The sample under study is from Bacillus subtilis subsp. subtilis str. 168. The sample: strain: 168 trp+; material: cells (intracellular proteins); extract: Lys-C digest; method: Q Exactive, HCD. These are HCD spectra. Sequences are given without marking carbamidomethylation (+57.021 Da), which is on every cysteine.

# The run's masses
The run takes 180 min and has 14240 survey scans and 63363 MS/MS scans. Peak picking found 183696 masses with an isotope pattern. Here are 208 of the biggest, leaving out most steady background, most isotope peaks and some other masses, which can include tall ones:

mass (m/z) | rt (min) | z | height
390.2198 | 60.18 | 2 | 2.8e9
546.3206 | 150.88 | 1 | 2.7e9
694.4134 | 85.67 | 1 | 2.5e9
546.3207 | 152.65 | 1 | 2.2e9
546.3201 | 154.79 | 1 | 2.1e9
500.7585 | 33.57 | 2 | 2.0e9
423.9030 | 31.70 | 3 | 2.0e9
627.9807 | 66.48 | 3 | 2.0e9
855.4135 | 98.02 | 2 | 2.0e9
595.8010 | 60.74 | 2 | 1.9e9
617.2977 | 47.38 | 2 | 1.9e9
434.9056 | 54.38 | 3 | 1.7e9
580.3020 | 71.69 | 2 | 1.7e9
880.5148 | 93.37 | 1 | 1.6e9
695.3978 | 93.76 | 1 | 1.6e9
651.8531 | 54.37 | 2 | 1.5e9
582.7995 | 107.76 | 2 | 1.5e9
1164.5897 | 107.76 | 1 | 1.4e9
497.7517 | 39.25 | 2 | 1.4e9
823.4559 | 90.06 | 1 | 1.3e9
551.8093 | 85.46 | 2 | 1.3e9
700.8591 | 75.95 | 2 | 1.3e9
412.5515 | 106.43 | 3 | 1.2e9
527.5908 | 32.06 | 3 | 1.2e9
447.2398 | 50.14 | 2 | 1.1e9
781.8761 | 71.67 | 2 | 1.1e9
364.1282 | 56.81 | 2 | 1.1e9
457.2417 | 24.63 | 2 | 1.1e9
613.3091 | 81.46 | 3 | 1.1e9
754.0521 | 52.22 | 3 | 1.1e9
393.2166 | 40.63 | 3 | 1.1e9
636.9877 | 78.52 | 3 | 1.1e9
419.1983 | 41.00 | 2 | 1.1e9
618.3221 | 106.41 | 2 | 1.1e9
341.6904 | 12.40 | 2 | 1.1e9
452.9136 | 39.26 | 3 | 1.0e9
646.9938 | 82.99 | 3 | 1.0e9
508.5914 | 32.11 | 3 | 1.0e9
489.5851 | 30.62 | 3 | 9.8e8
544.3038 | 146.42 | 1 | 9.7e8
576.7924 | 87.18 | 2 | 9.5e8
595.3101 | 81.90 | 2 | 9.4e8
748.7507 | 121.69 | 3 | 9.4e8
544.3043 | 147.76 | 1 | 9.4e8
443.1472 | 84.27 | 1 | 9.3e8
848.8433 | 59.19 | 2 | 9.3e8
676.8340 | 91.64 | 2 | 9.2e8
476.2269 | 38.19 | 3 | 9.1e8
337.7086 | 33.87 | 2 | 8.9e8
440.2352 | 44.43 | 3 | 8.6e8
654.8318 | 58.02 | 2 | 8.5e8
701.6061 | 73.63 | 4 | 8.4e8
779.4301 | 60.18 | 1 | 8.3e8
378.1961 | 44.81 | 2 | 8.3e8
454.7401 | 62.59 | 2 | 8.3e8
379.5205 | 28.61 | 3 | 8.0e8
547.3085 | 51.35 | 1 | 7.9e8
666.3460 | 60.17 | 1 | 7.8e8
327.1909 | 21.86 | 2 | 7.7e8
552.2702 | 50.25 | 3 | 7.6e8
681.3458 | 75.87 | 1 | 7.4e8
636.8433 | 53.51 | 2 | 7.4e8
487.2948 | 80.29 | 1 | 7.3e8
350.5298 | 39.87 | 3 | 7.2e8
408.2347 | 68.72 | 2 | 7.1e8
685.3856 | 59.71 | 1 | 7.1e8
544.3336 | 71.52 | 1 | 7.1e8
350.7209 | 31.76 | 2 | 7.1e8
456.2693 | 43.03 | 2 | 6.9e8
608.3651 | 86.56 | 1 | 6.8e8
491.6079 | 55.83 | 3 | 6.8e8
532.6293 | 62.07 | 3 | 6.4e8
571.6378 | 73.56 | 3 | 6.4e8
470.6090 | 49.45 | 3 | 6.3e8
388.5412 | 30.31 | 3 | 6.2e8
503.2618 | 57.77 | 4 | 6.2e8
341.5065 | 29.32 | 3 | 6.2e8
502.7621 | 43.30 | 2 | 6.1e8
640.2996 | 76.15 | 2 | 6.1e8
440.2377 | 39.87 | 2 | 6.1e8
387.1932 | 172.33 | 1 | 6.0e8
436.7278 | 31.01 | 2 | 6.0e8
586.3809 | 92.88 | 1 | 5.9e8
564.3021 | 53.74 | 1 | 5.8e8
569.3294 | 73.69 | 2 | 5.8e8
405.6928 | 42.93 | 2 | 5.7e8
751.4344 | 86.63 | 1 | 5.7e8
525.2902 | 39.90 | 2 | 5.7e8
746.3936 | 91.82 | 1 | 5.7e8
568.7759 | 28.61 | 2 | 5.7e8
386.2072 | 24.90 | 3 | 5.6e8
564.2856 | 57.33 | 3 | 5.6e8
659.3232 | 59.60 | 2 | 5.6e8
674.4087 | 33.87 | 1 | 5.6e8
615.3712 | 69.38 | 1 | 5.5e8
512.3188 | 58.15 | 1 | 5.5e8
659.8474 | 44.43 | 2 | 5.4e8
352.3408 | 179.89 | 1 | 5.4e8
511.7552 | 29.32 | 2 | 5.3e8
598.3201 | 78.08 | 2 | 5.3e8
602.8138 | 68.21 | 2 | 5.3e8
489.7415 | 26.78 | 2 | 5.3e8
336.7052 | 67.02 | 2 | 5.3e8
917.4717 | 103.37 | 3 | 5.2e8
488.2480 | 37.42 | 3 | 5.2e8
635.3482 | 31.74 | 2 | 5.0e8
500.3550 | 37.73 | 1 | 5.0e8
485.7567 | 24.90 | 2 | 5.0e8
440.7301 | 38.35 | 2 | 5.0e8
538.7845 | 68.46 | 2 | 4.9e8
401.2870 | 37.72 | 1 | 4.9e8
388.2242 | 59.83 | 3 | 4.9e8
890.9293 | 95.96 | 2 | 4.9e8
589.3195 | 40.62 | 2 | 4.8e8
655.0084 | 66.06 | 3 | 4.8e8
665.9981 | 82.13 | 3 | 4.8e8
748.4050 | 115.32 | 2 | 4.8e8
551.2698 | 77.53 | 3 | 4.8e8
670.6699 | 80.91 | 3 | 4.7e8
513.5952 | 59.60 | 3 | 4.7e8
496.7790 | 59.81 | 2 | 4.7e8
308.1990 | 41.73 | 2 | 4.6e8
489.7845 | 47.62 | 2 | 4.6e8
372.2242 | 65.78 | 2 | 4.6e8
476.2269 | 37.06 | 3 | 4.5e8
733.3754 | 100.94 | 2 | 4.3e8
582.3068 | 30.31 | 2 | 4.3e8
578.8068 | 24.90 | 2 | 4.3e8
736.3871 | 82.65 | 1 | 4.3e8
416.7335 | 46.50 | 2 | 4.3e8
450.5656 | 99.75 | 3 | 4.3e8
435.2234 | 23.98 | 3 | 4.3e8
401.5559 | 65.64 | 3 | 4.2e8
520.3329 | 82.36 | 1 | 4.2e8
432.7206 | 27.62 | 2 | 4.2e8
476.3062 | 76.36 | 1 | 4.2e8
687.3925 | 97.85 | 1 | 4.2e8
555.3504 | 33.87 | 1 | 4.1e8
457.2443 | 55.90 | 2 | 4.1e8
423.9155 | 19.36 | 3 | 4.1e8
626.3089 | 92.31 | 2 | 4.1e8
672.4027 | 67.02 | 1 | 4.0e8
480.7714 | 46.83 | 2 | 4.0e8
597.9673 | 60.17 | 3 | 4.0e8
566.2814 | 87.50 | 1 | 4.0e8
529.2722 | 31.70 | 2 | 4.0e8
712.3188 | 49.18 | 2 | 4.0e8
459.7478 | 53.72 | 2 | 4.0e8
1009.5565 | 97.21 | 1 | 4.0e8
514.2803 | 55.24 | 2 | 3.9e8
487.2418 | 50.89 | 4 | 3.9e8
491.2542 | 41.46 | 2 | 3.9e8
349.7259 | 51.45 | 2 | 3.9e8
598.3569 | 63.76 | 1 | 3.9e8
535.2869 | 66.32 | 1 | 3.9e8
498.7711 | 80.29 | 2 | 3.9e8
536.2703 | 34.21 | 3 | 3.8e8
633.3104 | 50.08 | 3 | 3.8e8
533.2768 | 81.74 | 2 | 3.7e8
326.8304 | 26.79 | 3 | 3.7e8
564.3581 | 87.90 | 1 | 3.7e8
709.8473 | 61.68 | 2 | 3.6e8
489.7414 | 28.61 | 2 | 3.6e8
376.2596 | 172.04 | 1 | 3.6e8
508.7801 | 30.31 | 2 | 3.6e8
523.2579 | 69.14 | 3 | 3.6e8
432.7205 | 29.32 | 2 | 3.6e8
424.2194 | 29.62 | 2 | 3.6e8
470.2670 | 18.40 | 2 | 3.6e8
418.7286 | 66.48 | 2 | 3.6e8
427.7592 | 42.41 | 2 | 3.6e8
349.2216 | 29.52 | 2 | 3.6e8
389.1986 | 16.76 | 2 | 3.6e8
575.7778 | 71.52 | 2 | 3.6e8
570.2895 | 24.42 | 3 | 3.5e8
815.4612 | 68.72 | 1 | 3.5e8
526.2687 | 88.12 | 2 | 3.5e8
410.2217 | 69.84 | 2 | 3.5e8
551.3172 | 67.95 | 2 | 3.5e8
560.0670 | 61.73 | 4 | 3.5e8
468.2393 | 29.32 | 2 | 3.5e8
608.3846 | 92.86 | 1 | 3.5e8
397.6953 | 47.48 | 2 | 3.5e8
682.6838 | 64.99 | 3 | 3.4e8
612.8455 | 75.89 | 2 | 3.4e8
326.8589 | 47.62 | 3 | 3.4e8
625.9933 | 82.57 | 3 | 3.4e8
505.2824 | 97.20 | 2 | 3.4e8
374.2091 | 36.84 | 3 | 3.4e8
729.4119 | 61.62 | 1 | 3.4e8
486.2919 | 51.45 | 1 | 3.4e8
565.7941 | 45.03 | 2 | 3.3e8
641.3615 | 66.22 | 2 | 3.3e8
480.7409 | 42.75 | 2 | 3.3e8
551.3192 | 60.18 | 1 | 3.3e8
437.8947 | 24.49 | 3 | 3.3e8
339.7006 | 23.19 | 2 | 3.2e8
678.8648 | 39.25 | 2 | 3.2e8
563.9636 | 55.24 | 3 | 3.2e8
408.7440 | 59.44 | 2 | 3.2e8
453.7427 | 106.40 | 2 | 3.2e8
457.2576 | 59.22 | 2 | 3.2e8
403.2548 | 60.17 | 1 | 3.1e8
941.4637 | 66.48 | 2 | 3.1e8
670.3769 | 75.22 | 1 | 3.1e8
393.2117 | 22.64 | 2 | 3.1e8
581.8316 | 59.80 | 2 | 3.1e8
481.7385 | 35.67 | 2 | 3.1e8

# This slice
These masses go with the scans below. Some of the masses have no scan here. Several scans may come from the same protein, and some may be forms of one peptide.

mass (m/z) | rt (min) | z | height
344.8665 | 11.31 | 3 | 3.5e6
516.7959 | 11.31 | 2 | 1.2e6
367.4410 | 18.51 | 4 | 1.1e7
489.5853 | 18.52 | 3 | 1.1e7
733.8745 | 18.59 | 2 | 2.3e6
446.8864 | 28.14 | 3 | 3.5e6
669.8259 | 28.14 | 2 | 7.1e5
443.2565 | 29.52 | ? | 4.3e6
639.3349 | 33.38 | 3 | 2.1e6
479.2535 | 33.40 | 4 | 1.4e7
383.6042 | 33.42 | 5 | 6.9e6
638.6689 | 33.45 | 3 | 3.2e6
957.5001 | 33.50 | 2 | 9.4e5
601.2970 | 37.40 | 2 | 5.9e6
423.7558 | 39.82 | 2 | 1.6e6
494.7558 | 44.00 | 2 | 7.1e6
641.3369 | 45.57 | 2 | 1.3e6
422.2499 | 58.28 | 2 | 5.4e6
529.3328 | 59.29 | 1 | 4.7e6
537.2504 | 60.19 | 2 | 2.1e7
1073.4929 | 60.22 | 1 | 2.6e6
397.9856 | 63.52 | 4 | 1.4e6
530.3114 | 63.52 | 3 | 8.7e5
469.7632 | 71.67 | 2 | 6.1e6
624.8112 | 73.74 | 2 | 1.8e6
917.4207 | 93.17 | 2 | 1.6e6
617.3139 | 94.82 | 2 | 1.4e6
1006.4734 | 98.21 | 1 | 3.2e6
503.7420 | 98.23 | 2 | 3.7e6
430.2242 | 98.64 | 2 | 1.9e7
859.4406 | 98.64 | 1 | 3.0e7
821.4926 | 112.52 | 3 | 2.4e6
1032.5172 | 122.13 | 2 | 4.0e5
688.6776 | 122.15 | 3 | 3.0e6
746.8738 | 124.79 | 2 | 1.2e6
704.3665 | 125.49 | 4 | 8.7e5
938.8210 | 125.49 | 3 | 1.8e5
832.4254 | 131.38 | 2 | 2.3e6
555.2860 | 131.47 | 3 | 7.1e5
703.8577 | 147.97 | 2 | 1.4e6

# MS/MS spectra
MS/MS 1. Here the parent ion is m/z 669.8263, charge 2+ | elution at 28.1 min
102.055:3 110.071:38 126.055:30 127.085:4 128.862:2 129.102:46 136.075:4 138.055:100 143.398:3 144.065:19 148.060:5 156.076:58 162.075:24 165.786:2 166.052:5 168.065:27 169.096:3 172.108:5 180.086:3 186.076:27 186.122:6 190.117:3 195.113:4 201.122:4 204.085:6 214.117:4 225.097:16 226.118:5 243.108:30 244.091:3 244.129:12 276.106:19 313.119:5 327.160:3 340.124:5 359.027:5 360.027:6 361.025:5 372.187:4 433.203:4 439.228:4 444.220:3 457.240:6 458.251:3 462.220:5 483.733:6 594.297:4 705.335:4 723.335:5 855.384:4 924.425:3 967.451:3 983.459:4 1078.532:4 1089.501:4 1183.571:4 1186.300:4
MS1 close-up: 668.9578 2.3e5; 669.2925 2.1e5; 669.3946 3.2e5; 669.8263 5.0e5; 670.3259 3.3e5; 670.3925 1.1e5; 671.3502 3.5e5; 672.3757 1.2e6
Proposed peptide: KDQMIEHTISH [confident]
Source protein: DNA-directed RNA polymerase subunit omega (rpoZ, O35011)
Labelled peaks: y1 (156.076); imm H (110.071); y2 (243.108); y2-H2O (225.097); b2 (244.129); y4 (457.240); b2-H2O (226.118); y6 (723.335); b3 (372.187); b8 (983.459); b10 (1183.571); y5 (594.297); y6-H2O (705.335); b9-H2O (1078.532); y4-H2O (439.228); imm E (102.055)

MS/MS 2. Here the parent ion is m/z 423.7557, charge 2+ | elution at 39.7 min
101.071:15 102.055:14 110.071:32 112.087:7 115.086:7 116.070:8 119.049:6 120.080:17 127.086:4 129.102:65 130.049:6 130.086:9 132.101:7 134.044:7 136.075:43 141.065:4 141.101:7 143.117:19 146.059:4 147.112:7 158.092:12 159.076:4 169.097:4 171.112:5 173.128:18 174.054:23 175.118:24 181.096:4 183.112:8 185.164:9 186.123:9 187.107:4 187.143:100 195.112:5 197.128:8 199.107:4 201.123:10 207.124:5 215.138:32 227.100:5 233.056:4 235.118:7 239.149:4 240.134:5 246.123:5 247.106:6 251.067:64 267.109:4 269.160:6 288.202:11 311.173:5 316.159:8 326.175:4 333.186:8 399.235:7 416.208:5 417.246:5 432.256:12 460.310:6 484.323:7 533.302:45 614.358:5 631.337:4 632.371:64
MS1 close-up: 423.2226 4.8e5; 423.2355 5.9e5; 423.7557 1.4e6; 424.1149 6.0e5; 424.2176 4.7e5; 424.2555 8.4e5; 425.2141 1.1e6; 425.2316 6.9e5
Proposed peptide: TLVTVSAR [confident]
Source protein: DNA-directed RNA polymerase subunit omega (rpoZ, O35011)
Labelled peaks: a2 (187.143); y6 (632.371); y5 (533.302); b2 (215.138); y1 (175.118); y4 (432.256); y1-NH3 (158.092); b2-H2O (197.128); y3-NH3 (316.159); y3 (333.186); imm R-NH3 (112.087); y6-H2O (614.358)

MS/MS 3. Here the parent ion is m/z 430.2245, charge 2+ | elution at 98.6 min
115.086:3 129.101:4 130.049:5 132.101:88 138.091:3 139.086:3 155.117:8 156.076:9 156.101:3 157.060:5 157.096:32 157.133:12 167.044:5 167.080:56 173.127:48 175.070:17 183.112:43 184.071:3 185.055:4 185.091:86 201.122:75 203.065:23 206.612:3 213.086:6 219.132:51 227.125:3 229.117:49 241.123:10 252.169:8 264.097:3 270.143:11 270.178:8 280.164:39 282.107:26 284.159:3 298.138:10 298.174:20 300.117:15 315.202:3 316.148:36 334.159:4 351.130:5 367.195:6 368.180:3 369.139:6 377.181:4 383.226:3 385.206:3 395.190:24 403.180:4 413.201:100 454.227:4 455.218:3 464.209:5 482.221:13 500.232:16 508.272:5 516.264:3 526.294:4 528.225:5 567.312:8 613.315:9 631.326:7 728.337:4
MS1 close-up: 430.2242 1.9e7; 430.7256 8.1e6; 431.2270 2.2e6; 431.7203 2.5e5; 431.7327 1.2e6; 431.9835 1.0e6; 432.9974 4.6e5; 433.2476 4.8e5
Proposed peptide: LDPSIDSL [confident]
Source protein: DNA-directed RNA polymerase subunit omega (rpoZ, O35011)
Labelled peaks: b4 (413.201); y1 (132.101); int PS (185.091); a2 (201.122); int PS-H2O (167.080); y2 (219.132); b2 (229.117); y3-H2O (316.148); int PS-CO (157.096); int DPS-H2O (282.107); b4-H2O (395.190); int DS (203.065); a3 (298.174); int DS-CO (175.070); int PSIDS (500.232); int DPS (300.117); y6-H2O (613.315); y6 (631.326); int DP (213.086); b5-H2O (508.272); y3 (334.159); b7 (728.337); int SIDS (403.180); int DS-H2O (185.055); y5-H2O (516.264); a4 (385.206)

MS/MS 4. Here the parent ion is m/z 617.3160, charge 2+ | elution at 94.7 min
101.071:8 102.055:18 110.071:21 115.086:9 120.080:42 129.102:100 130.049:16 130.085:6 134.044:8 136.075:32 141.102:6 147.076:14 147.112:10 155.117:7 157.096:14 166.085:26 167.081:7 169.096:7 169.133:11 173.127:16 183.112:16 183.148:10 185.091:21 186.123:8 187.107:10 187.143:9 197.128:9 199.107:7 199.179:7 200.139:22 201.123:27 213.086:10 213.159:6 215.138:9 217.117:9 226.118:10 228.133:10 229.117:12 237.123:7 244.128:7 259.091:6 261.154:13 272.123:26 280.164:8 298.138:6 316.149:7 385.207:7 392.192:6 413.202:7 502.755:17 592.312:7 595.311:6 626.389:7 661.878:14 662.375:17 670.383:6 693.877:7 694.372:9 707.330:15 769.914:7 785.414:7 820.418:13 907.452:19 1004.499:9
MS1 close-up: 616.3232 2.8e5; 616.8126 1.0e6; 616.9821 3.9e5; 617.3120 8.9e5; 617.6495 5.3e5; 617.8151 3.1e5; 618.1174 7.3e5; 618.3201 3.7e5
Proposed peptide: LDPSIDSLMNK with an M+1 precursor [confident]
Source protein: DNA-directed RNA polymerase subunit omega (rpoZ, O35011)
Labelled peaks: y1-H2O (129.102); a2 (201.123); y8 (907.452); y9²⁺ (502.755); y6 (707.330); y7 (820.418); y2 (261.154); b2 (229.117); y1 (147.112); y9 (1004.499); a4 (385.207); y2-NH3 (244.128); b4 (413.202); y5 (592.312); y3 (392.192); y1-NH3 (130.085)

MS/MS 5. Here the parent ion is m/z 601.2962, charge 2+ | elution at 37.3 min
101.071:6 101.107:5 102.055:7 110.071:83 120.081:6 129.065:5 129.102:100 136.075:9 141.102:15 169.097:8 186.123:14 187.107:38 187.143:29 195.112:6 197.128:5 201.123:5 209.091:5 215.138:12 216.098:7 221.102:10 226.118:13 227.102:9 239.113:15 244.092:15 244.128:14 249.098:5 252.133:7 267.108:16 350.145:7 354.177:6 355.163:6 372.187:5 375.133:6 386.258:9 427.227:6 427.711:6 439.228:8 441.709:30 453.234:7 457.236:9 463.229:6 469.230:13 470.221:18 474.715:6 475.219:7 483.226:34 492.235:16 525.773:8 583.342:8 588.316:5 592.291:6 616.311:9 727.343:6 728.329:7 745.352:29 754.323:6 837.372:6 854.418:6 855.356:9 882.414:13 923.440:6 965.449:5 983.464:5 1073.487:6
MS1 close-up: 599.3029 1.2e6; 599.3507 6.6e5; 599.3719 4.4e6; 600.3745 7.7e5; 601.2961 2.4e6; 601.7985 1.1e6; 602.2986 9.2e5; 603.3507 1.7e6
Compared with scan 1, this peptide measures about 137.06 Da lighter. Shared peaks include scan 1's b2, b3 and b8. Shifted by that mass: that scan's y5 to 457.236 (y4 here).
Proposed peptide: KDQMIEHTIS [confident]
Source protein: DNA-directed RNA polymerase subunit omega (rpoZ, O35011)
Labelled peaks: imm H (110.071); b8-H2O²⁺ (483.226); b7²⁺ (441.709); int TI-CO (187.143); b6 (745.352); int EH (267.108); b8²⁺ (492.235); int HT (239.113); int DQ (244.092); b2 (244.128); b2-H2O (226.118); b7 (882.414); int TI (215.138); int HT-H2O (221.102); b5 (616.311); y4 (457.236); b2-NH3 (227.102); y4-H2O (439.228); int DQ-CO (216.098); imm E (102.055); b6-NH3 (728.329); parent-H2O²⁺ (592.291); int DQM (375.133); b6-H2O (727.343); b3-H2O (354.177); y9 (1073.487); b3-NH3 (355.163); imm Q (101.071); a7 (854.418); b3 (372.187); y2-H2O (201.123); b8 (983.464); a5 (588.316); a1 (101.107); int TI-H2O (197.128); int EH-H2O (249.098); b8-H2O (965.449)

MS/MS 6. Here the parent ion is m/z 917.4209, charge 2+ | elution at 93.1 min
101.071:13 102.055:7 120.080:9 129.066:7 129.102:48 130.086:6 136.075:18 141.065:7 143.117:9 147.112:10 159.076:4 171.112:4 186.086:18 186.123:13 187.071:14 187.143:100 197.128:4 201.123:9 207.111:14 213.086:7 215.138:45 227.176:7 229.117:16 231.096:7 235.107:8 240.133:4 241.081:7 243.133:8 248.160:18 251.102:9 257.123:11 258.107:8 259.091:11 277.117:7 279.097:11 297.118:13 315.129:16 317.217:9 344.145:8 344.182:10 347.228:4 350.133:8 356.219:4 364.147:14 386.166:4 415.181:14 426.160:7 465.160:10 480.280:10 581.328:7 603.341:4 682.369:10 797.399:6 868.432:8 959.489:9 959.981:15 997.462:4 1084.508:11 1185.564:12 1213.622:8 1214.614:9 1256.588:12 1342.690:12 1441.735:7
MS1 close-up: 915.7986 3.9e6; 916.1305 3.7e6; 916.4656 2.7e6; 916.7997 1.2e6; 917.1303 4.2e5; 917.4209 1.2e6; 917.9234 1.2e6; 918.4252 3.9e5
Proposed peptide: ADIDYATSEADTTYGKL [confident]
Source protein: Small ribosomal subunit protein uS3 (rpsC, P21465)
Labelled peaks: imm Y (136.075); b2 (187.071); b4 (415.181); y11 (1185.564); y12 (1256.588); y10 (1084.508); y4 (480.280); y6 (682.369); y3 (317.217); y8 (868.432); imm E (102.055); y5 (581.328); y7 (797.399); a2 (159.076)

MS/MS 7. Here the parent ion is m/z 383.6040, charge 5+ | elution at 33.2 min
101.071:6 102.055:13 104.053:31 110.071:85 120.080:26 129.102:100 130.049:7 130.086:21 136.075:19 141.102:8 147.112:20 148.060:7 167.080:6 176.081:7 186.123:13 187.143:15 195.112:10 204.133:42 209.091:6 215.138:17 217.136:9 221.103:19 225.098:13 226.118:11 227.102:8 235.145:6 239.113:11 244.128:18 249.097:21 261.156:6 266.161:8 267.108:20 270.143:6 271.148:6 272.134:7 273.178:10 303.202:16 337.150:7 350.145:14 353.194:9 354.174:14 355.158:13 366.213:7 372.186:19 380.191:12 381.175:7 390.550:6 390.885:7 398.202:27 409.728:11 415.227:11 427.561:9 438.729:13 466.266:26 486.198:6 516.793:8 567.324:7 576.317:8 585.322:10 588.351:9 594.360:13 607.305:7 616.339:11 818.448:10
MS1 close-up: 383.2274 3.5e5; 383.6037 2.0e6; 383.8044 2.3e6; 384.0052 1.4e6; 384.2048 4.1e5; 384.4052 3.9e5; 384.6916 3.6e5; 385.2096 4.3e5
Against scan 1, this peptide measures about 575.35 Da heavier. The peaks in common include that scan's b2 and b3. Shifted by that mass: that scan's y2 to 818.448 (y7 here).
Proposed peptide: KDQMIEHTISHKYVGK [confident]
Source protein: DNA-directed RNA polymerase subunit omega (rpoZ, O35011)
Labelled peaks: y1-H2O (129.102); imm H (110.071); y2 (204.133); imm M (104.053); y4 (466.266); y1-NH3 (130.086); int EH-H2O (249.097); int EH (267.108); y1 (147.112); int HT-H2O (221.103); imm Y (136.075); b3 (372.186); b2 (244.128); int TI (215.138); y3 (303.202); int TI-CO (187.143); b3-H2O (354.174); y2-H2O (186.123); b3-NH3 (355.158); y5 (594.360); imm E (102.055); int SH (225.098); int IEH (380.191); int HT (239.113); b2-H2O (226.118); y7²⁺ (409.728); y7 (818.448); y10²⁺ (585.322); int SHK (353.194); y9²⁺ (516.793); int HK (266.161); y10-H2O²⁺ (576.317); b2-NH3 (227.102); y6²⁺ (366.213); y10³⁺ M+1 (390.885); imm Q (101.071); y10³⁺ (390.550); b4-NH3 (486.198)

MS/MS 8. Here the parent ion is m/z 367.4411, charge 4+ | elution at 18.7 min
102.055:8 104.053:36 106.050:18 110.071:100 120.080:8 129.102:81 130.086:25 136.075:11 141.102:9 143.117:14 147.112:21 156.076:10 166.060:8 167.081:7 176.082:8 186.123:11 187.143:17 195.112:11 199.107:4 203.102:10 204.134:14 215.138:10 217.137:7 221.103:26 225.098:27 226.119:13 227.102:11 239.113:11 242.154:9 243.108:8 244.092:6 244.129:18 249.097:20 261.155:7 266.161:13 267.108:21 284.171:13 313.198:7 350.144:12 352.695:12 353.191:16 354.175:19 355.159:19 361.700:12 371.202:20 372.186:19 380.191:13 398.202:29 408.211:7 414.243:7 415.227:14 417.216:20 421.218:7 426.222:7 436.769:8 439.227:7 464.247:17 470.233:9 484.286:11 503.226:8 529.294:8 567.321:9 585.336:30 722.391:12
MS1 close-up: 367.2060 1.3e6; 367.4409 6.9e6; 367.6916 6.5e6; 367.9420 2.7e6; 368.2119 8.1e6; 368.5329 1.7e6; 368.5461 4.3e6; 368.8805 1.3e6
Compared with scan 1, this peptide measures about 128.10 Da heavier. Shared peaks include that scan's b2 and b3. Shifted by that mass: that scan's y1 to 284.171 (y2 here), y2 to 371.202 (y3 here), y4 to 585.336 (y5 here), y5 to 722.391 (y6 here).
Proposed peptide: KDQMIEHTISHK [confident]
Source protein: DNA-directed RNA polymerase subunit omega (rpoZ, O35011)
Labelled peaks: imm H (110.071); y1-H2O (129.102); imm M (104.053); y5 (585.336); int SH (225.098); int HT-H2O (221.103); y1-NH3 (130.086); int EH (267.108); y1 (147.112); y3 (371.202); y7-H2O²⁺ (417.216); int EH-H2O (249.097); b3-NH3 (355.159); b3-H2O (354.175); b3 (372.186); b2 (244.129); int TI-CO (187.143); y3-H2O (353.191); y2 (284.171); b2-H2O (226.119); y2-H2O (266.161); int IEH (380.191); y6-H2O²⁺ (352.695); y6 (722.391); y6²⁺ (361.700); int HT (239.113); b2-NH3 (227.102); y4 (484.286); int TI (215.138); y5-H2O (567.321); b4 (503.226); imm E (102.055); y7²⁺ (426.222); int HTIS (439.227); int DQ (244.092)

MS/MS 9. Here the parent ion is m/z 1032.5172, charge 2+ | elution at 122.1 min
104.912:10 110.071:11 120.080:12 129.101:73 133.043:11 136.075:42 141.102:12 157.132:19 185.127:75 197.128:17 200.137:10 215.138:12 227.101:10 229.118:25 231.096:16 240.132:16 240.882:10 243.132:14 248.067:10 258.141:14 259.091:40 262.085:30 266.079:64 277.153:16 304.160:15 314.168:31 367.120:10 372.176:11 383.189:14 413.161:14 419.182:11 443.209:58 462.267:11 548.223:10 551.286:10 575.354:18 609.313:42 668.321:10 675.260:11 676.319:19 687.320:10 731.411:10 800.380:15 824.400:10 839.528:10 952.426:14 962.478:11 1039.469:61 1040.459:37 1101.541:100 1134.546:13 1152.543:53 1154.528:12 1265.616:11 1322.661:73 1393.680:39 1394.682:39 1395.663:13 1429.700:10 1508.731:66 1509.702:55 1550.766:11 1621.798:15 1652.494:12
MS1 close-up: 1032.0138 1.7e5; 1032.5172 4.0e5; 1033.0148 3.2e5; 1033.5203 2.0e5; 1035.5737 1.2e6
Proposed peptide: ALEEIDAGLLSFEKEDRE [probable]
Source protein: DNA-directed RNA polymerase subunit omega (rpoZ, O35011)
Labelled peaks: b2 (185.127); y11 (1322.661); y13 (1508.731); y8 (1039.469); b4 (443.209); y9 (1152.543); y12 M+1 (1394.682); y12 (1393.680); b3 (314.168); y5 (676.319); a2 (157.132); y14 (1621.798); y2 (304.160); y7 (952.426); y9-H2O (1134.546); imm F (120.080); y10 (1265.616); y3 (419.182); y4 (548.223)

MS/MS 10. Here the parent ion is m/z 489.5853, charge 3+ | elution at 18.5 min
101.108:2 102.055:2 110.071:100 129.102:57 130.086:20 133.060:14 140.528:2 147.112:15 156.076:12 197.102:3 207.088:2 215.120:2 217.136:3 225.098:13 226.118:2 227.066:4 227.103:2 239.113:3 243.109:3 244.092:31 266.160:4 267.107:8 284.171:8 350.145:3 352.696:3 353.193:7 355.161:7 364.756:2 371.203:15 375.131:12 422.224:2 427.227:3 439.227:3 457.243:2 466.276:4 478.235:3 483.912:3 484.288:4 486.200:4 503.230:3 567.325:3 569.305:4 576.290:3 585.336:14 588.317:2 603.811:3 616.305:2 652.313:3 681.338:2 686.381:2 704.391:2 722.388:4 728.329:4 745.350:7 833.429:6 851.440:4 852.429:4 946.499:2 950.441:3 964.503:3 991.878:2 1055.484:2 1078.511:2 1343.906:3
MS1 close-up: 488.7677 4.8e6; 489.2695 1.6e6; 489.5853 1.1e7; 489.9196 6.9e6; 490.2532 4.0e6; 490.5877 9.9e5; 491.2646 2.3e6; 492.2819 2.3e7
The same neutral mass as scan 8, in a different charge state and at about the same time. The peaks in common include scan 8's b4, y1, y2, y3, y4, y5 and y6.
Proposed peptide: KDQMIEHTISHK [confident]
Source protein: DNA-directed RNA polymerase subunit omega (rpoZ, O35011)
Labelled peaks: imm H (110.071); y1-H2O (129.102); int DQ (244.092); y1-NH3 (130.086); y1 (147.112); y3 (371.203); y5 (585.336); int SH (225.098); int DQM (375.131); y2 (284.171); int EH (267.107); b3-NH3 (355.161); b6 (745.350); y3-H2O (353.193); y7-H2O (833.429); y4 (484.288); b4-NH3 (486.200); b6-NH3 (728.329); y4-H2O (466.276); y7 (851.440); y6 (722.388); y2-H2O (266.160); y8 (964.503); y5-H2O (567.325); int SH-CO (197.102); y10-NH3²⁺ (603.811); parent-NH3³⁺ (483.912); b4 (503.230); int HTIS (439.227); y6-H2O²⁺ (352.696); b4-H2O²⁺ (243.109); int HT (239.113); b11-NH3²⁺ (652.313); int SH-H2O (207.088); b5 (616.305); b2-H2O (226.118); a1 (101.108); b2-NH3 (227.103); y6-H2O (704.391); y8-H2O (946.499); imm E (102.055); a5 (588.317)

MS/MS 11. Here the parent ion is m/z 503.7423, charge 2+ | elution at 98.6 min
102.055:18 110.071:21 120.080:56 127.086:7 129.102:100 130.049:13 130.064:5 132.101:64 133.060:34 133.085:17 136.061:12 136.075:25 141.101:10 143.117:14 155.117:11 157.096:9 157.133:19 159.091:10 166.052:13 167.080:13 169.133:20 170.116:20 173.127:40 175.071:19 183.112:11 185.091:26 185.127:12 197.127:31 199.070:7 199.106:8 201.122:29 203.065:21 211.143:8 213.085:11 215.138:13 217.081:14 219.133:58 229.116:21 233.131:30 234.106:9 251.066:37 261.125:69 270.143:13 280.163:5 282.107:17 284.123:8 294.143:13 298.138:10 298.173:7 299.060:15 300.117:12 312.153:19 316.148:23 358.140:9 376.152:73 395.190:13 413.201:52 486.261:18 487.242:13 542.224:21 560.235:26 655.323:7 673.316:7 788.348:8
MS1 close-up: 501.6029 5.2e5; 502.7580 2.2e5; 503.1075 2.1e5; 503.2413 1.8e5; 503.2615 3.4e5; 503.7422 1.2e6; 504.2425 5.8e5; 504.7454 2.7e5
Relative to scan 3, the neutral mass is about 147.04 Da heavier. The peaks in common include scan 3's y1 and y2. Shifted by that mass: that scan's b2 to 376.152 (b3 here), b4 to 560.235 (b5 here).
Proposed peptide: M[+15.9949]LDPSIDSL [confident]
Source protein: DNA-directed RNA polymerase subunit omega (rpoZ, O35011)
Labelled peaks: b3 (376.152); b2 (261.125); y1 (132.101); y2 (219.133); int LDPS (413.201); b2-CH4SO (197.127); a2 (233.131); y2-H2O (201.122); b5 (560.235); y3-H2O (316.148); b5-H2O (542.224); b3-CH4SO (312.153); int DPS-H2O (282.107); int DPS (300.117); b3-H2O (358.140); b7 (788.348); b6 (673.316); int PSI (298.173); int PSI-H2O (280.163)

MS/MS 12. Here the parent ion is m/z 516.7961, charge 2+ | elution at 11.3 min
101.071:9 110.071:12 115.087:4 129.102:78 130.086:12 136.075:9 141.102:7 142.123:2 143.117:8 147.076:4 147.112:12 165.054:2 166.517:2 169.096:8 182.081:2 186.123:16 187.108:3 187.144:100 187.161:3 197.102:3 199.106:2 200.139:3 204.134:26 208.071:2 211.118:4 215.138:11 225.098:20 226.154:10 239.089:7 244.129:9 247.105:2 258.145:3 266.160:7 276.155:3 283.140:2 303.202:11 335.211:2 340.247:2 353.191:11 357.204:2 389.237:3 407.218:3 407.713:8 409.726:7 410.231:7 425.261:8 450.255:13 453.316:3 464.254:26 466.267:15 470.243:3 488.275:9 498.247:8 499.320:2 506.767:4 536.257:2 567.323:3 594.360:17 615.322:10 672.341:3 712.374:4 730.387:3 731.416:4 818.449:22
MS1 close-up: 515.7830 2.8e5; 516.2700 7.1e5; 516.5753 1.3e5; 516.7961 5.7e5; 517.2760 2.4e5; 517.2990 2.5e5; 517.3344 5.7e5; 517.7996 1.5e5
Relative to scan 7, this peptide measures about 881.41 Da lighter. The peaks in common include scan 7's y1, y2, y3, y4, y5, y7 and y7²⁺.
Proposed peptide: TISHKYVGK [confident]
Source protein: DNA-directed RNA polymerase subunit omega (rpoZ, O35011)
Labelled peaks: a2 (187.144); y1-H2O (129.102); y2 (204.134); y7 (818.449); int SH (225.098); y5 (594.360); y2-H2O (186.123); y4 (466.267); y1 (147.112); y1-NH3 (130.086); imm H (110.071); b2 (215.138); int SHK (353.191); y3 (303.202); imm Y (136.075); y7²⁺ M+1 (410.231); y7²⁺ (409.726); int HK (266.160); b6-H2O (712.374); y6 (731.416); b5 (567.323); int SH-CO (197.102); b6 (730.387); y2-NH3 (187.108)

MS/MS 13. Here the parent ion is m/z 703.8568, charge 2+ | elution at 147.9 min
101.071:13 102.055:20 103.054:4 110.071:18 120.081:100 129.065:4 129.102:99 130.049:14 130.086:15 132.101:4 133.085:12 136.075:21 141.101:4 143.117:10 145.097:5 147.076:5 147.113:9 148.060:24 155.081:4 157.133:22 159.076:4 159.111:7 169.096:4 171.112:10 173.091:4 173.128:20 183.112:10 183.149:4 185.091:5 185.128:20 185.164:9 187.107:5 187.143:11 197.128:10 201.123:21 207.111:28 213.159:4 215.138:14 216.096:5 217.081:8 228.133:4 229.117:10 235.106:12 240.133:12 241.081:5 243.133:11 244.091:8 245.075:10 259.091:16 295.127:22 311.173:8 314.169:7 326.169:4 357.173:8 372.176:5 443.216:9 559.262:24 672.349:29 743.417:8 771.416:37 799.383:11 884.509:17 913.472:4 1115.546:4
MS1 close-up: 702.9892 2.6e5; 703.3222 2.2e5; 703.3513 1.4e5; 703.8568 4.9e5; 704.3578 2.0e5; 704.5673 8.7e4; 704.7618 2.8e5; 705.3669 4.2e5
Compared with scan 9, this peptide measures about 657.32 Da lighter. Recurring here: scan 9's b2, b3 and b4.
Proposed peptide: ALEEIDAGLLSFE [likely]
Source protein: DNA-directed RNA polymerase subunit omega (rpoZ, O35011), if the peptide is right
Labelled peaks: imm F (120.081); y1 (148.060); a2 (157.133); y2 (295.127); b2 (185.128); imm E (102.055); y1-H2O (130.049); b8 (799.383); b4 (443.216); int DAG (244.091); int IDAG (357.173); b3 (314.169); int LEE (372.176)

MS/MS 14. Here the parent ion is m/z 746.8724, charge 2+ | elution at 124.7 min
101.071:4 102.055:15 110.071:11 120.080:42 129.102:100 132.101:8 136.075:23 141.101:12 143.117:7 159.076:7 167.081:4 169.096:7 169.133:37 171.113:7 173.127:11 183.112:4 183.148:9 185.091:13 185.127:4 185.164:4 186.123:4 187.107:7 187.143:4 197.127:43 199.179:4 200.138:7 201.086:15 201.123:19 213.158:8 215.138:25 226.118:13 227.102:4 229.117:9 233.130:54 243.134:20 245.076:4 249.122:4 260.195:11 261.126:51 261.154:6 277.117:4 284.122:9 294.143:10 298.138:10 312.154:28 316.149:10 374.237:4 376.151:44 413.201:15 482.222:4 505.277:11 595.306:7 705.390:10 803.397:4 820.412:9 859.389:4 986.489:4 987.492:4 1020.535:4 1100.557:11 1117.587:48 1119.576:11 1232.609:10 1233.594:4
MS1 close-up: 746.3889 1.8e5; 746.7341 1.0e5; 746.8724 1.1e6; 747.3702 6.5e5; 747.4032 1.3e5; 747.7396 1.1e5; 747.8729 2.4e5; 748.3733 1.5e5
Relative to scan 11, the neutral mass is about 486.26 Da heavier. Shared peaks include that scan's b2, b3 and y1. Moved by the same mass: that scan's y2 to 705.390 (y6 here).
Proposed peptide: M[+15.9949]LDPSIDSLMNKL [confident]
Source protein: DNA-directed RNA polymerase subunit omega (rpoZ, O35011)
Labelled peaks: a2 (233.130); b2 (261.126); y10 (1117.587); b3 (376.151); b2-CH4SO (197.127); b3-CH4SO (312.154); int LDPS (413.201); y10-NH3 (1100.557); y4 (505.277); y2 (260.195); y11 (1232.609); int SID (316.149); int SID-H2O (298.138); y6 (705.390); y7 (820.412); y1 (132.101); y9 (1020.535); y7-NH3 (803.397); y3 (374.237)

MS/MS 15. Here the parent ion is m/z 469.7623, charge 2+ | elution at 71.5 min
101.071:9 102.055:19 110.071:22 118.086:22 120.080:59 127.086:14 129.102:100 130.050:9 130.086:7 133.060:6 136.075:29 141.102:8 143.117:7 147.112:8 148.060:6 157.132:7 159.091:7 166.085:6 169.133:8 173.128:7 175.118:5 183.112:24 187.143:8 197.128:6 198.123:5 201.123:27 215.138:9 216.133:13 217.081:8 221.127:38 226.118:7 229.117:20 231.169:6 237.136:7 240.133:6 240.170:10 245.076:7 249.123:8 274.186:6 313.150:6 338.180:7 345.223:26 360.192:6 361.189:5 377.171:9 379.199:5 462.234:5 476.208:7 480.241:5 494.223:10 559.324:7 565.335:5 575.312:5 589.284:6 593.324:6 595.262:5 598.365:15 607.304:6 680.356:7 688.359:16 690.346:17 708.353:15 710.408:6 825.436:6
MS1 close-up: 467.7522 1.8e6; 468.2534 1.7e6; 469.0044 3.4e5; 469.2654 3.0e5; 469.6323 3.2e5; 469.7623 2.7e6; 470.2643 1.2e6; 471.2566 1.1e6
Proposed peptide: LDSKYTLV [confident]
Source protein: DNA-directed RNA polymerase subunit omega (rpoZ, O35011)
Labelled peaks: imm Y (136.075); a2 (201.123); y1 (118.086); b2 (229.117); b6-H2O (690.346); b6 (708.353); a6 (680.356); y6 (710.408); y2 (231.169); b5 (607.304); y7 (825.436)

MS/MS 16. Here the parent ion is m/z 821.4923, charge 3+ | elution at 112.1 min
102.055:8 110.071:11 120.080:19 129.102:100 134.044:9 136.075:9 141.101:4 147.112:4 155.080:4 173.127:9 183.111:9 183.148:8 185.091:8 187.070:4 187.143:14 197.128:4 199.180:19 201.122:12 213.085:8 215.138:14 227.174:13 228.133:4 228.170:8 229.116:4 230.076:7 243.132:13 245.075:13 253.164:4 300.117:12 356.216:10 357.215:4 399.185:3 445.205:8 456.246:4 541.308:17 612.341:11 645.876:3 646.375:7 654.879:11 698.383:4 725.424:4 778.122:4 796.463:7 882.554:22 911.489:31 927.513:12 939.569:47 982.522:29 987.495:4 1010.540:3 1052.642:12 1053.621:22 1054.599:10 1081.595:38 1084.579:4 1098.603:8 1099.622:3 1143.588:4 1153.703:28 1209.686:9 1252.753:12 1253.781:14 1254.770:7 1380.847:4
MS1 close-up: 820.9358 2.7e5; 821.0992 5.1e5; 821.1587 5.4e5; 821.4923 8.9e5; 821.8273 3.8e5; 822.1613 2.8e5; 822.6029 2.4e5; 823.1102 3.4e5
Proposed peptide: no peptide assigned

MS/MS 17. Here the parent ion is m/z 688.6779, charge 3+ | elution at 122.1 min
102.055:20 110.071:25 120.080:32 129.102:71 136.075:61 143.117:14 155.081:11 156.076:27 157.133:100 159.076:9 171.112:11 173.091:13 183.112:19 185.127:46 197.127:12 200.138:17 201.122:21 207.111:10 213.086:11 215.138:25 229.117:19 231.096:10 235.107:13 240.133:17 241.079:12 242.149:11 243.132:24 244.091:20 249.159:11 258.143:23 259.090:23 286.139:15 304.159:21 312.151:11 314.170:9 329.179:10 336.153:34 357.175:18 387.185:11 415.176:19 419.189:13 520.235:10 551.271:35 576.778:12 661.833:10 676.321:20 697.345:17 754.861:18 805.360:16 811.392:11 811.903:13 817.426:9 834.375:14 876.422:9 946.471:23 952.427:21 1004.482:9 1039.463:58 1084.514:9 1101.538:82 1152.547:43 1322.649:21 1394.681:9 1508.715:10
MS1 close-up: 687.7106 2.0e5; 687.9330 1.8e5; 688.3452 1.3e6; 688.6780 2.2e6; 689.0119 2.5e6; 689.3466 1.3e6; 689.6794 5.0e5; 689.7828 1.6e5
Same neutral mass as scan 9, at another charge and at about the same time. Shared peaks include that scan's y2, y3, y5, y7, y8, y9, y11 and y13.
Proposed peptide: ALEEIDAGLLSFEKEDRE [confident]
Source protein: DNA-directed RNA polymerase subunit omega (rpoZ, O35011)
Labelled peaks: a2 (157.133); y8 (1039.463); b2 (185.127); y9 (1152.547); imm F (120.080); y11 (1322.649); y7 (952.427); y2 (304.159); y5 (676.321); int DAG (244.091); imm E (102.055); int IDAG (357.175); y13²⁺ (754.861); y12²⁺ (697.345); y6 (805.360); y3 (419.189); y9²⁺ (576.778); int EKE (387.185); int AGL (242.149); y13 (1508.715); y8²⁺ (520.235); y11²⁺ (661.833); b3 (314.170)

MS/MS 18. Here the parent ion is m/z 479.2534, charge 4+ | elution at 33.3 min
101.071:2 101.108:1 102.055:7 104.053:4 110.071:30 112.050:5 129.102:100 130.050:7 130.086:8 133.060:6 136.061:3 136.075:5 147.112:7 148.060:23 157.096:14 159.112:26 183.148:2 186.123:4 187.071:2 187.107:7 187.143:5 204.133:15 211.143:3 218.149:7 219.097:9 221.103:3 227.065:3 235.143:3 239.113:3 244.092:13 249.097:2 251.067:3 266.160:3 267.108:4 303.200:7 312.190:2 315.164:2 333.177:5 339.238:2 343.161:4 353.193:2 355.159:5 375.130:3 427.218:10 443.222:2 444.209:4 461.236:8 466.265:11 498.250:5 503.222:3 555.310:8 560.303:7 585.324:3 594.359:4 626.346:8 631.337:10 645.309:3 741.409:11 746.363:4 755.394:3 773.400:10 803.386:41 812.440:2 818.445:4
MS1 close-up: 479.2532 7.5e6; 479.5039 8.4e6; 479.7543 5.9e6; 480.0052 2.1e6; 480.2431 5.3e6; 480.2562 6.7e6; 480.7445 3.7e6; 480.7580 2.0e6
Same neutral mass as scan 7, at another charge and at about the same time. The peaks in common include that scan's y1, y2, y3, y4, y5, y7 and y10²⁺.
Proposed peptide: KDQMIEHTISHKYVGK [confident]
Source protein: DNA-directed RNA polymerase subunit omega (rpoZ, O35011)
Labelled peaks: y1-H2O (129.102); imm H (110.071); y2 (204.133); y4 (466.265); y1-NH3 (130.086); imm E (102.055); y2-NH3 (187.107); y1 (147.112); y3 (303.200); imm Y (136.075); b3-NH3 (355.159); y2-H2O (186.123); y5 (594.359); y7 (818.445); imm M (104.053); b4 (503.222); int DQM (375.130); y10²⁺ (585.324); imm Q (101.071); int SHK (353.193); a1 (101.108)

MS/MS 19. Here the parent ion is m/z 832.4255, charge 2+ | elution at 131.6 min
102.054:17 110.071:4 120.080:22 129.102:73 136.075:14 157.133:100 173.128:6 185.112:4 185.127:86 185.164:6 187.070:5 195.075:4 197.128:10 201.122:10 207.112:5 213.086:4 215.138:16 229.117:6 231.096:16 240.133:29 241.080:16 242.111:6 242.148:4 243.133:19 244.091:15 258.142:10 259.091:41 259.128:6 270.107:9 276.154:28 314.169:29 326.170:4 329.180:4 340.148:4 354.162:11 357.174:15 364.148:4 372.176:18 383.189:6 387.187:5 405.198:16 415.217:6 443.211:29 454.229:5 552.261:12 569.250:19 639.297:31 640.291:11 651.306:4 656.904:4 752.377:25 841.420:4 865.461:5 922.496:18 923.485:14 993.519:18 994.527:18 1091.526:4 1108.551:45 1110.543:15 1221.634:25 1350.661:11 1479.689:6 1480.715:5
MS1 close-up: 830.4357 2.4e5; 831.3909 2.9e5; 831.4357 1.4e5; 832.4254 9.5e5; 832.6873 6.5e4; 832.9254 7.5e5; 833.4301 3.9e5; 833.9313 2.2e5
Compared with scan 17, this peptide measures about 400.18 Da lighter. Recurring here: that scan's b2 and b3. Shifted by that mass: that scan's y7 to 552.261 (y4 here), y8 to 639.297 (y5 here), y9 to 752.377 (y6 here), y13 to 1108.551 (y10 here).
Proposed peptide: ALEEIDAGLLSFEKE [confident]
Source protein: DNA-directed RNA polymerase subunit omega (rpoZ, O35011)
Labelled peaks: a2 (157.133); b2 (185.127); y10 (1108.551); int EE (259.091); y5 (639.297); b4 (443.211); b3 (314.169); y2 (276.154); y6 (752.377); y11 (1221.634); imm F (120.080); int LE (243.133); int LEE (372.176); y9 M+1 (994.527); y9 (993.519); imm E (102.054); y3 (405.198); int LE-CO (215.138); int EE-H2O (241.080); int EE-CO (231.096); int IDAG (357.174); int DAG (244.091); y4 (552.261); int LEE-H2O (354.162); y12 (1350.661); int LS (201.122); y2-H2O (258.142); a4 (415.217); int LS-CO (173.128); y2-NH3 (259.128); int ID (229.117); y7 (865.461); int DA (187.070); y3-H2O (387.187); y10-NH3 (1091.526); int SFE (364.148); int AGL (242.148)

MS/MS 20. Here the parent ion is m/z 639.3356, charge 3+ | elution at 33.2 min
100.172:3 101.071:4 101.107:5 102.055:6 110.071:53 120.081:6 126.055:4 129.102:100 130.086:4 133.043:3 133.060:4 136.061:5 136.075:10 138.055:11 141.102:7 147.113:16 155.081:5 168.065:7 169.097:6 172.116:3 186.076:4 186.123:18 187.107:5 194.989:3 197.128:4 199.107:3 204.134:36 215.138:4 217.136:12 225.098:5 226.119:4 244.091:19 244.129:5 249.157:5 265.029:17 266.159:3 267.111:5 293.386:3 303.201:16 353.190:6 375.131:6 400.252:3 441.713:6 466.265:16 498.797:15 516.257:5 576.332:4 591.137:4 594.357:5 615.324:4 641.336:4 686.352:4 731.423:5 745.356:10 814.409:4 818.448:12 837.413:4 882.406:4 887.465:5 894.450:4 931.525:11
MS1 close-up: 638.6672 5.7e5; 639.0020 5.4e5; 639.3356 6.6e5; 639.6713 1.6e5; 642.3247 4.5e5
Proposed peptide: KDQMIEHTISHKYVGK with an M+2 precursor [confident]
Source protein: DNA-directed RNA polymerase subunit omega (rpoZ, O35011)
Labelled peaks: y1-H2O (129.102); imm H (110.071); y2 (204.134); y2-H2O (186.123); y3 (303.201); y4 (466.265); y1 (147.113); y7 (818.448); y8 (931.525); imm Y (136.075); b6 (745.356); imm E (102.055); int DQM (375.131); int SHK (353.190); b7²⁺ (441.713); y5 (594.357); a1 (101.107); int SHKY (516.257); y2-NH3 (187.107); y6 (731.423); b2 (244.129); y1-NH3 (130.086); imm Q (101.071); b2-H2O (226.119); y11-NH3²⁺ (641.336); b7 (882.406)

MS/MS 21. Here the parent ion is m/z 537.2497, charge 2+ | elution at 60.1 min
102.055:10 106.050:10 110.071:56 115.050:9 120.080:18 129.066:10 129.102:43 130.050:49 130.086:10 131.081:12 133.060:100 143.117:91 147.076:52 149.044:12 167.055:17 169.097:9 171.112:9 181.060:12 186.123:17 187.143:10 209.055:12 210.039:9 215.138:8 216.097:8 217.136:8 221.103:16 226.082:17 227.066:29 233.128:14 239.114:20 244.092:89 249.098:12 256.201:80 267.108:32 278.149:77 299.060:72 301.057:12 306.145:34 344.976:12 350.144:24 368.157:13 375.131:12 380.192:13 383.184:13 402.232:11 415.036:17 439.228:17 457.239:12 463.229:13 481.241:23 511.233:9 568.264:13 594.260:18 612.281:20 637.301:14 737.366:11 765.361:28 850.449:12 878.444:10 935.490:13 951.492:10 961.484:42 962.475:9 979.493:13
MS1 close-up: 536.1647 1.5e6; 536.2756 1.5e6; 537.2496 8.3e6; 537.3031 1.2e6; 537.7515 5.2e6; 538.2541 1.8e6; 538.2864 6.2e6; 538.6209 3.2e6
Proposed peptide: DQMIEHTIS [probable]
Source protein: DNA-directed RNA polymerase subunit omega (rpoZ, O35011)
Labelled peaks: b2 (244.092); imm H (110.071); b2-NH3 (227.066); y4-H2O (439.228); b2-H2O (226.082); y5-H2O (568.264); b3 (375.131); y4 (457.239); y1 (106.050); imm E (102.055); a2 (216.097)

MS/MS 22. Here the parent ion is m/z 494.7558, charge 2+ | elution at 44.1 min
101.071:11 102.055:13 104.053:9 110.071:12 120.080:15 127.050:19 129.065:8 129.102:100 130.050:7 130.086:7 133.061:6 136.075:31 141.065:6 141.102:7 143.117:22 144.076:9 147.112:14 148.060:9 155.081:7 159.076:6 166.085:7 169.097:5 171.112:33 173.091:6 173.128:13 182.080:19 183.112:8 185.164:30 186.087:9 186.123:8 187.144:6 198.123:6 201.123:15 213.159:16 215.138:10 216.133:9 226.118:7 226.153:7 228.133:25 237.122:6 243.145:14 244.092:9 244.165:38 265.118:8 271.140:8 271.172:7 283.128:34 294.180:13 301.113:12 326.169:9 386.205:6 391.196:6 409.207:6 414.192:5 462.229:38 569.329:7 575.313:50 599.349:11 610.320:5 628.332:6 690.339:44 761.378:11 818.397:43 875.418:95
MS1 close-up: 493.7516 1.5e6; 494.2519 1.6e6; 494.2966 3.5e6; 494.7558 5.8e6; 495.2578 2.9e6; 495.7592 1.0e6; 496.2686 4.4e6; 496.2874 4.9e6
Proposed peptide: LGGADIARSE [confident]
Source protein: Small ribosomal subunit protein uS3 (rpsC, P21465)
Labelled peaks: y9 (875.418); y5 (575.313); y6 (690.339); y8 (818.397); y4 (462.229); b2 (171.112); b3 (228.133); a2 (143.117); imm E (102.055); int GGAD (301.113); y7 (761.378); int GAD (244.092); y1 (148.060); int GGA (186.087); y1-H2O (130.050); y3 (391.196)

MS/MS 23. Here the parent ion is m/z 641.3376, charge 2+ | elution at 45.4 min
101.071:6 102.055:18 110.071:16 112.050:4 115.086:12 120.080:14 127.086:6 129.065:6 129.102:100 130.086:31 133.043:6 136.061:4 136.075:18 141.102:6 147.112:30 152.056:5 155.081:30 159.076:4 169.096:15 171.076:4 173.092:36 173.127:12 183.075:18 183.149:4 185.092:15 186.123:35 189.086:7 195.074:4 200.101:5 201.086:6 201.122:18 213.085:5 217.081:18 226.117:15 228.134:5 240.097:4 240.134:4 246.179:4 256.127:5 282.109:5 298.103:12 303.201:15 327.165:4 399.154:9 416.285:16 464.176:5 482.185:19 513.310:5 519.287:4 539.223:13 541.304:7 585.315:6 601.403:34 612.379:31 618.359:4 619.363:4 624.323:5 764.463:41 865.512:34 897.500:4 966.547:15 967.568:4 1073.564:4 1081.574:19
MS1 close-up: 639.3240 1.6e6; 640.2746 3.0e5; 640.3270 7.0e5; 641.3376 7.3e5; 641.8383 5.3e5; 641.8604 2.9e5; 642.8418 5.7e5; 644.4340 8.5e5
Proposed peptide: EADTTYGKLGVK [confident]
Source protein: Small ribosomal subunit protein uS3 (rpsC, P21465)
Labelled peaks: y1-H2O (129.102); y7 (764.463); a2 (173.092); int GK (186.123); y8 (865.512); y6 (601.403); y1-NH3 (130.086); y1 (147.112); y10 (1081.574); b2-H2O (183.075); imm Y (136.075); int DT (217.081); a1 (102.055); y4 (416.285); y9 (966.547); y3 (303.201); b3-H2O (298.103); b4-H2O (399.154); y10²⁺ (541.304); int DT-CO (189.086); b2 (201.086); y2 (246.179)

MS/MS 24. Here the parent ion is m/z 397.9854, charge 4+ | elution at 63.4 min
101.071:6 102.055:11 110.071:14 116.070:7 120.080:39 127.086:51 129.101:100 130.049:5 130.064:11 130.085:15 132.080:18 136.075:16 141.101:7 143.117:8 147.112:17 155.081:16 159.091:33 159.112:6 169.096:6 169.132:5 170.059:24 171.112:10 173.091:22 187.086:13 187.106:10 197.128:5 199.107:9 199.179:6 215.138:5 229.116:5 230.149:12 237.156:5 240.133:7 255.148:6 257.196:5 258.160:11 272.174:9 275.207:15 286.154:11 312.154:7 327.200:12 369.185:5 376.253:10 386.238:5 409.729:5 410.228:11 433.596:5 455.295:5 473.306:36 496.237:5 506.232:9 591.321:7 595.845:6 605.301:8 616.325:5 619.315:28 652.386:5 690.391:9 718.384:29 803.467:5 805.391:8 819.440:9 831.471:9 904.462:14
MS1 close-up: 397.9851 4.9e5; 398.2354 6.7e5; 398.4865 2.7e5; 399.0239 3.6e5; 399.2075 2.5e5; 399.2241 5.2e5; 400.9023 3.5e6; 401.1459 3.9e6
Proposed peptide: VWIYRGEVLPTKK [confident]
Source protein: Small ribosomal subunit protein uS3 (rpsC, P21465)
Labelled peaks: y1-H2O (129.101); y4 (473.306); imm W (159.091); y1 (147.112); imm Y (136.075); y1-NH3 (130.085); y2 (275.207); b7 (904.462); int PTK (327.200); a2 (258.160); b2 (286.154); imm E (102.055); y3 (376.253); int YRGE (506.232); y7³⁺ (272.174); y10²⁺ (595.845); y4²⁺ (237.156); y11²⁺ (652.386); y4-H2O (455.295); y2-H2O (257.196)

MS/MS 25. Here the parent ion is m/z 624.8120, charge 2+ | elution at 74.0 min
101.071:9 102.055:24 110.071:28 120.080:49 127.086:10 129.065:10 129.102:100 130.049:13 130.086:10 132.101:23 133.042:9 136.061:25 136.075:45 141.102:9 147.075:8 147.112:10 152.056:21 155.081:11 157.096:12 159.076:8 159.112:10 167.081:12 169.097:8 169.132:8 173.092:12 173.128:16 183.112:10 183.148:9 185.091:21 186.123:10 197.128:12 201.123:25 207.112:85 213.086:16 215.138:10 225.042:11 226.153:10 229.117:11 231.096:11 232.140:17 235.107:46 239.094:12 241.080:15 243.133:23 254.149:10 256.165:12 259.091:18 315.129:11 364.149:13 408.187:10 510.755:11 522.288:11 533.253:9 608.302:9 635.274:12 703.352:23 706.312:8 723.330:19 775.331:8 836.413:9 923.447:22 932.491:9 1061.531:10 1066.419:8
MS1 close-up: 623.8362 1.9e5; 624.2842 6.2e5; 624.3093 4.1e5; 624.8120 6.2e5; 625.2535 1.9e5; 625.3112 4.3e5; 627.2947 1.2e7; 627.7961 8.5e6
Relative to scan 3, the neutral mass is about 389.18 Da heavier. Shared peaks include that scan's b2. Shifted by that mass: scan 3's y2 to 608.302 (y5 here), y3 to 723.330 (y6 here).
Proposed peptide: LDPSIDSLM[+15.9949]NK [probable]
Source protein: DNA-directed RNA polymerase subunit omega (rpoZ, O35011)
Labelled peaks: y1-H2O (129.102); a2 (201.123); y8 (923.447); y6 (723.330); b2 (229.117); y9²⁺ (510.755); y1 (147.112); y3 (408.187); y1-NH3 (130.086); y7 (836.413); y5 (608.302)

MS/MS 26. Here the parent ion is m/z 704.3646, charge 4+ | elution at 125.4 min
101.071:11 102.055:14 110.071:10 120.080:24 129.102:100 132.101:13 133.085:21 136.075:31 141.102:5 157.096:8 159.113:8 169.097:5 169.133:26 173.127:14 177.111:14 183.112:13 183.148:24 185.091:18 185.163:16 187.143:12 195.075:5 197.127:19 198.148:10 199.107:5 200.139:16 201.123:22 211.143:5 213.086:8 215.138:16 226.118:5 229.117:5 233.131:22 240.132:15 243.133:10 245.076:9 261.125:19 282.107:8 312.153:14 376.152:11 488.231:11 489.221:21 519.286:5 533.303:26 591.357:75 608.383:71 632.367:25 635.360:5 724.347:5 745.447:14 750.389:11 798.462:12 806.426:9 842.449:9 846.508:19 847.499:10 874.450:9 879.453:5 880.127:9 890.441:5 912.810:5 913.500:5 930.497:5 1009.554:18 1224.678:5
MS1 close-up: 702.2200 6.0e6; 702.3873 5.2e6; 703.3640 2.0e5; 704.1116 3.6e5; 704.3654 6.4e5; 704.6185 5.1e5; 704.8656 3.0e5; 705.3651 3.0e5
Proposed peptide: M[+15.9949]LDPSIDSLMNKLDSKYTLVTVSAR with an M+1 precursor [probable]; alternatively M[+15.9949]LDPSIDSLMN[+0.9840]KLDSKYTLVTVSAR [unlikely]
Source protein: DNA-directed RNA polymerase subunit omega (rpoZ, O35011)
Labelled peaks (first sequence): imm Y (136.075); y5 (533.303); y6 (632.367); a2 (233.131); b2 (261.125); b2-CH4SO (197.127); y8 (846.508); y9 (1009.554); b3-CH4SO (312.153); y7 (745.447); b3 (376.152); b7-CH4SO (724.347); y16²⁺ (913.500); y11 (1224.678)

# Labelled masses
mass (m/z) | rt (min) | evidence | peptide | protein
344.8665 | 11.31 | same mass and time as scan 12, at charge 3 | TISHKYVGK | rpoZ
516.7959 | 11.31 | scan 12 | TISHKYVGK | rpoZ
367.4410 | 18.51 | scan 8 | KDQMIEHTISHK | rpoZ
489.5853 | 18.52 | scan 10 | KDQMIEHTISHK | rpoZ
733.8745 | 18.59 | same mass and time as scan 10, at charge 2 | KDQMIEHTISHK | rpoZ
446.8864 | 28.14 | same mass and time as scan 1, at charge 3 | KDQMIEHTISH | rpoZ
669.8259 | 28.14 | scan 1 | KDQMIEHTISH | rpoZ
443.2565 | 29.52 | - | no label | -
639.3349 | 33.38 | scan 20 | KDQMIEHTISHKYVGK with an M+2 precursor | rpoZ
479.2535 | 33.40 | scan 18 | KDQMIEHTISHKYVGK | rpoZ
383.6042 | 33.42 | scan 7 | KDQMIEHTISHKYVGK | rpoZ
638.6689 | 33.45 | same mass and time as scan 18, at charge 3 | KDQMIEHTISHKYVGK | rpoZ
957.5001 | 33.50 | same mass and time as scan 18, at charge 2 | KDQMIEHTISHKYVGK | rpoZ
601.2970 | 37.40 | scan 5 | KDQMIEHTIS | rpoZ
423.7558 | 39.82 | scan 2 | TLVTVSAR | rpoZ
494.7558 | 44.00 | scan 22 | LGGADIARSE | rpsC
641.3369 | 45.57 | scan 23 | EADTTYGKLGVK | rpsC
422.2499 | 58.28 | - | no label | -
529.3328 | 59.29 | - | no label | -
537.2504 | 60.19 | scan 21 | DQMIEHTIS | rpoZ
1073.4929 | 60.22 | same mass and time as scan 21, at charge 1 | DQMIEHTIS | rpoZ
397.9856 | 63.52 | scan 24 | VWIYRGEVLPTKK | rpsC
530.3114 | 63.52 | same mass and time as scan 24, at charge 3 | VWIYRGEVLPTKK | rpsC
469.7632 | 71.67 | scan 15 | LDSKYTLV | rpoZ
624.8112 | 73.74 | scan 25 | LDPSIDSLM[+15.9949]NK | rpoZ
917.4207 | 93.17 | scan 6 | ADIDYATSEADTTYGKL | rpsC
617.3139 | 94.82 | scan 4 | LDPSIDSLMNK with an M+1 precursor | rpoZ
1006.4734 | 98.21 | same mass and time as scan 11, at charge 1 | M[+15.9949]LDPSIDSL | rpoZ
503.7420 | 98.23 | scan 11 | M[+15.9949]LDPSIDSL | rpoZ
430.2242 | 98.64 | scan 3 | LDPSIDSL | rpoZ
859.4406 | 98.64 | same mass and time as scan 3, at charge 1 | LDPSIDSL | rpoZ
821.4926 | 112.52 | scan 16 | no label | -
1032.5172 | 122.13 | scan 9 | ALEEIDAGLLSFEKEDRE | rpoZ
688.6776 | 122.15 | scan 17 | ALEEIDAGLLSFEKEDRE | rpoZ
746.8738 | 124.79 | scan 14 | M[+15.9949]LDPSIDSLMNKL | rpoZ
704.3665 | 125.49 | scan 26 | M[+15.9949]LDPSIDSLMNKLDSKYTLVTVSAR with an M+1 precursor | rpoZ
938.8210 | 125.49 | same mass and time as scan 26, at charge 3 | M[+15.9949]LDPSIDSLMNKLDSKYTLVTVSAR with an M+1 precursor | rpoZ
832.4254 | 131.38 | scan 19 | ALEEIDAGLLSFEKE | rpoZ
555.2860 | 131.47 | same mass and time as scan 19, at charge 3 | ALEEIDAGLLSFEKE | rpoZ
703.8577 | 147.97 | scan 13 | ALEEIDAGLLSFE (uncertain) | rpoZ, if the peptide is right

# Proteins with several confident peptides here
- Scans 1, 2, 3, 4, 5, 7, 8, 9, 10, 11, 12, 14, 15, 17, 18, 19, 20, 21, 25 and 26: 15 peptides of DNA-directed RNA polymerase subunit omega (rpoZ, O35011). These scans cover residues 1-25 and 34-67 of its 67 residues. Scan 13 may belong here too.
- Scans 6, 22, 23 and 24: 4 peptides of Small ribosomal subunit protein uS3 (rpsC, P21465). These scans cover residues 156-165 and 179-211 of its 218 residues.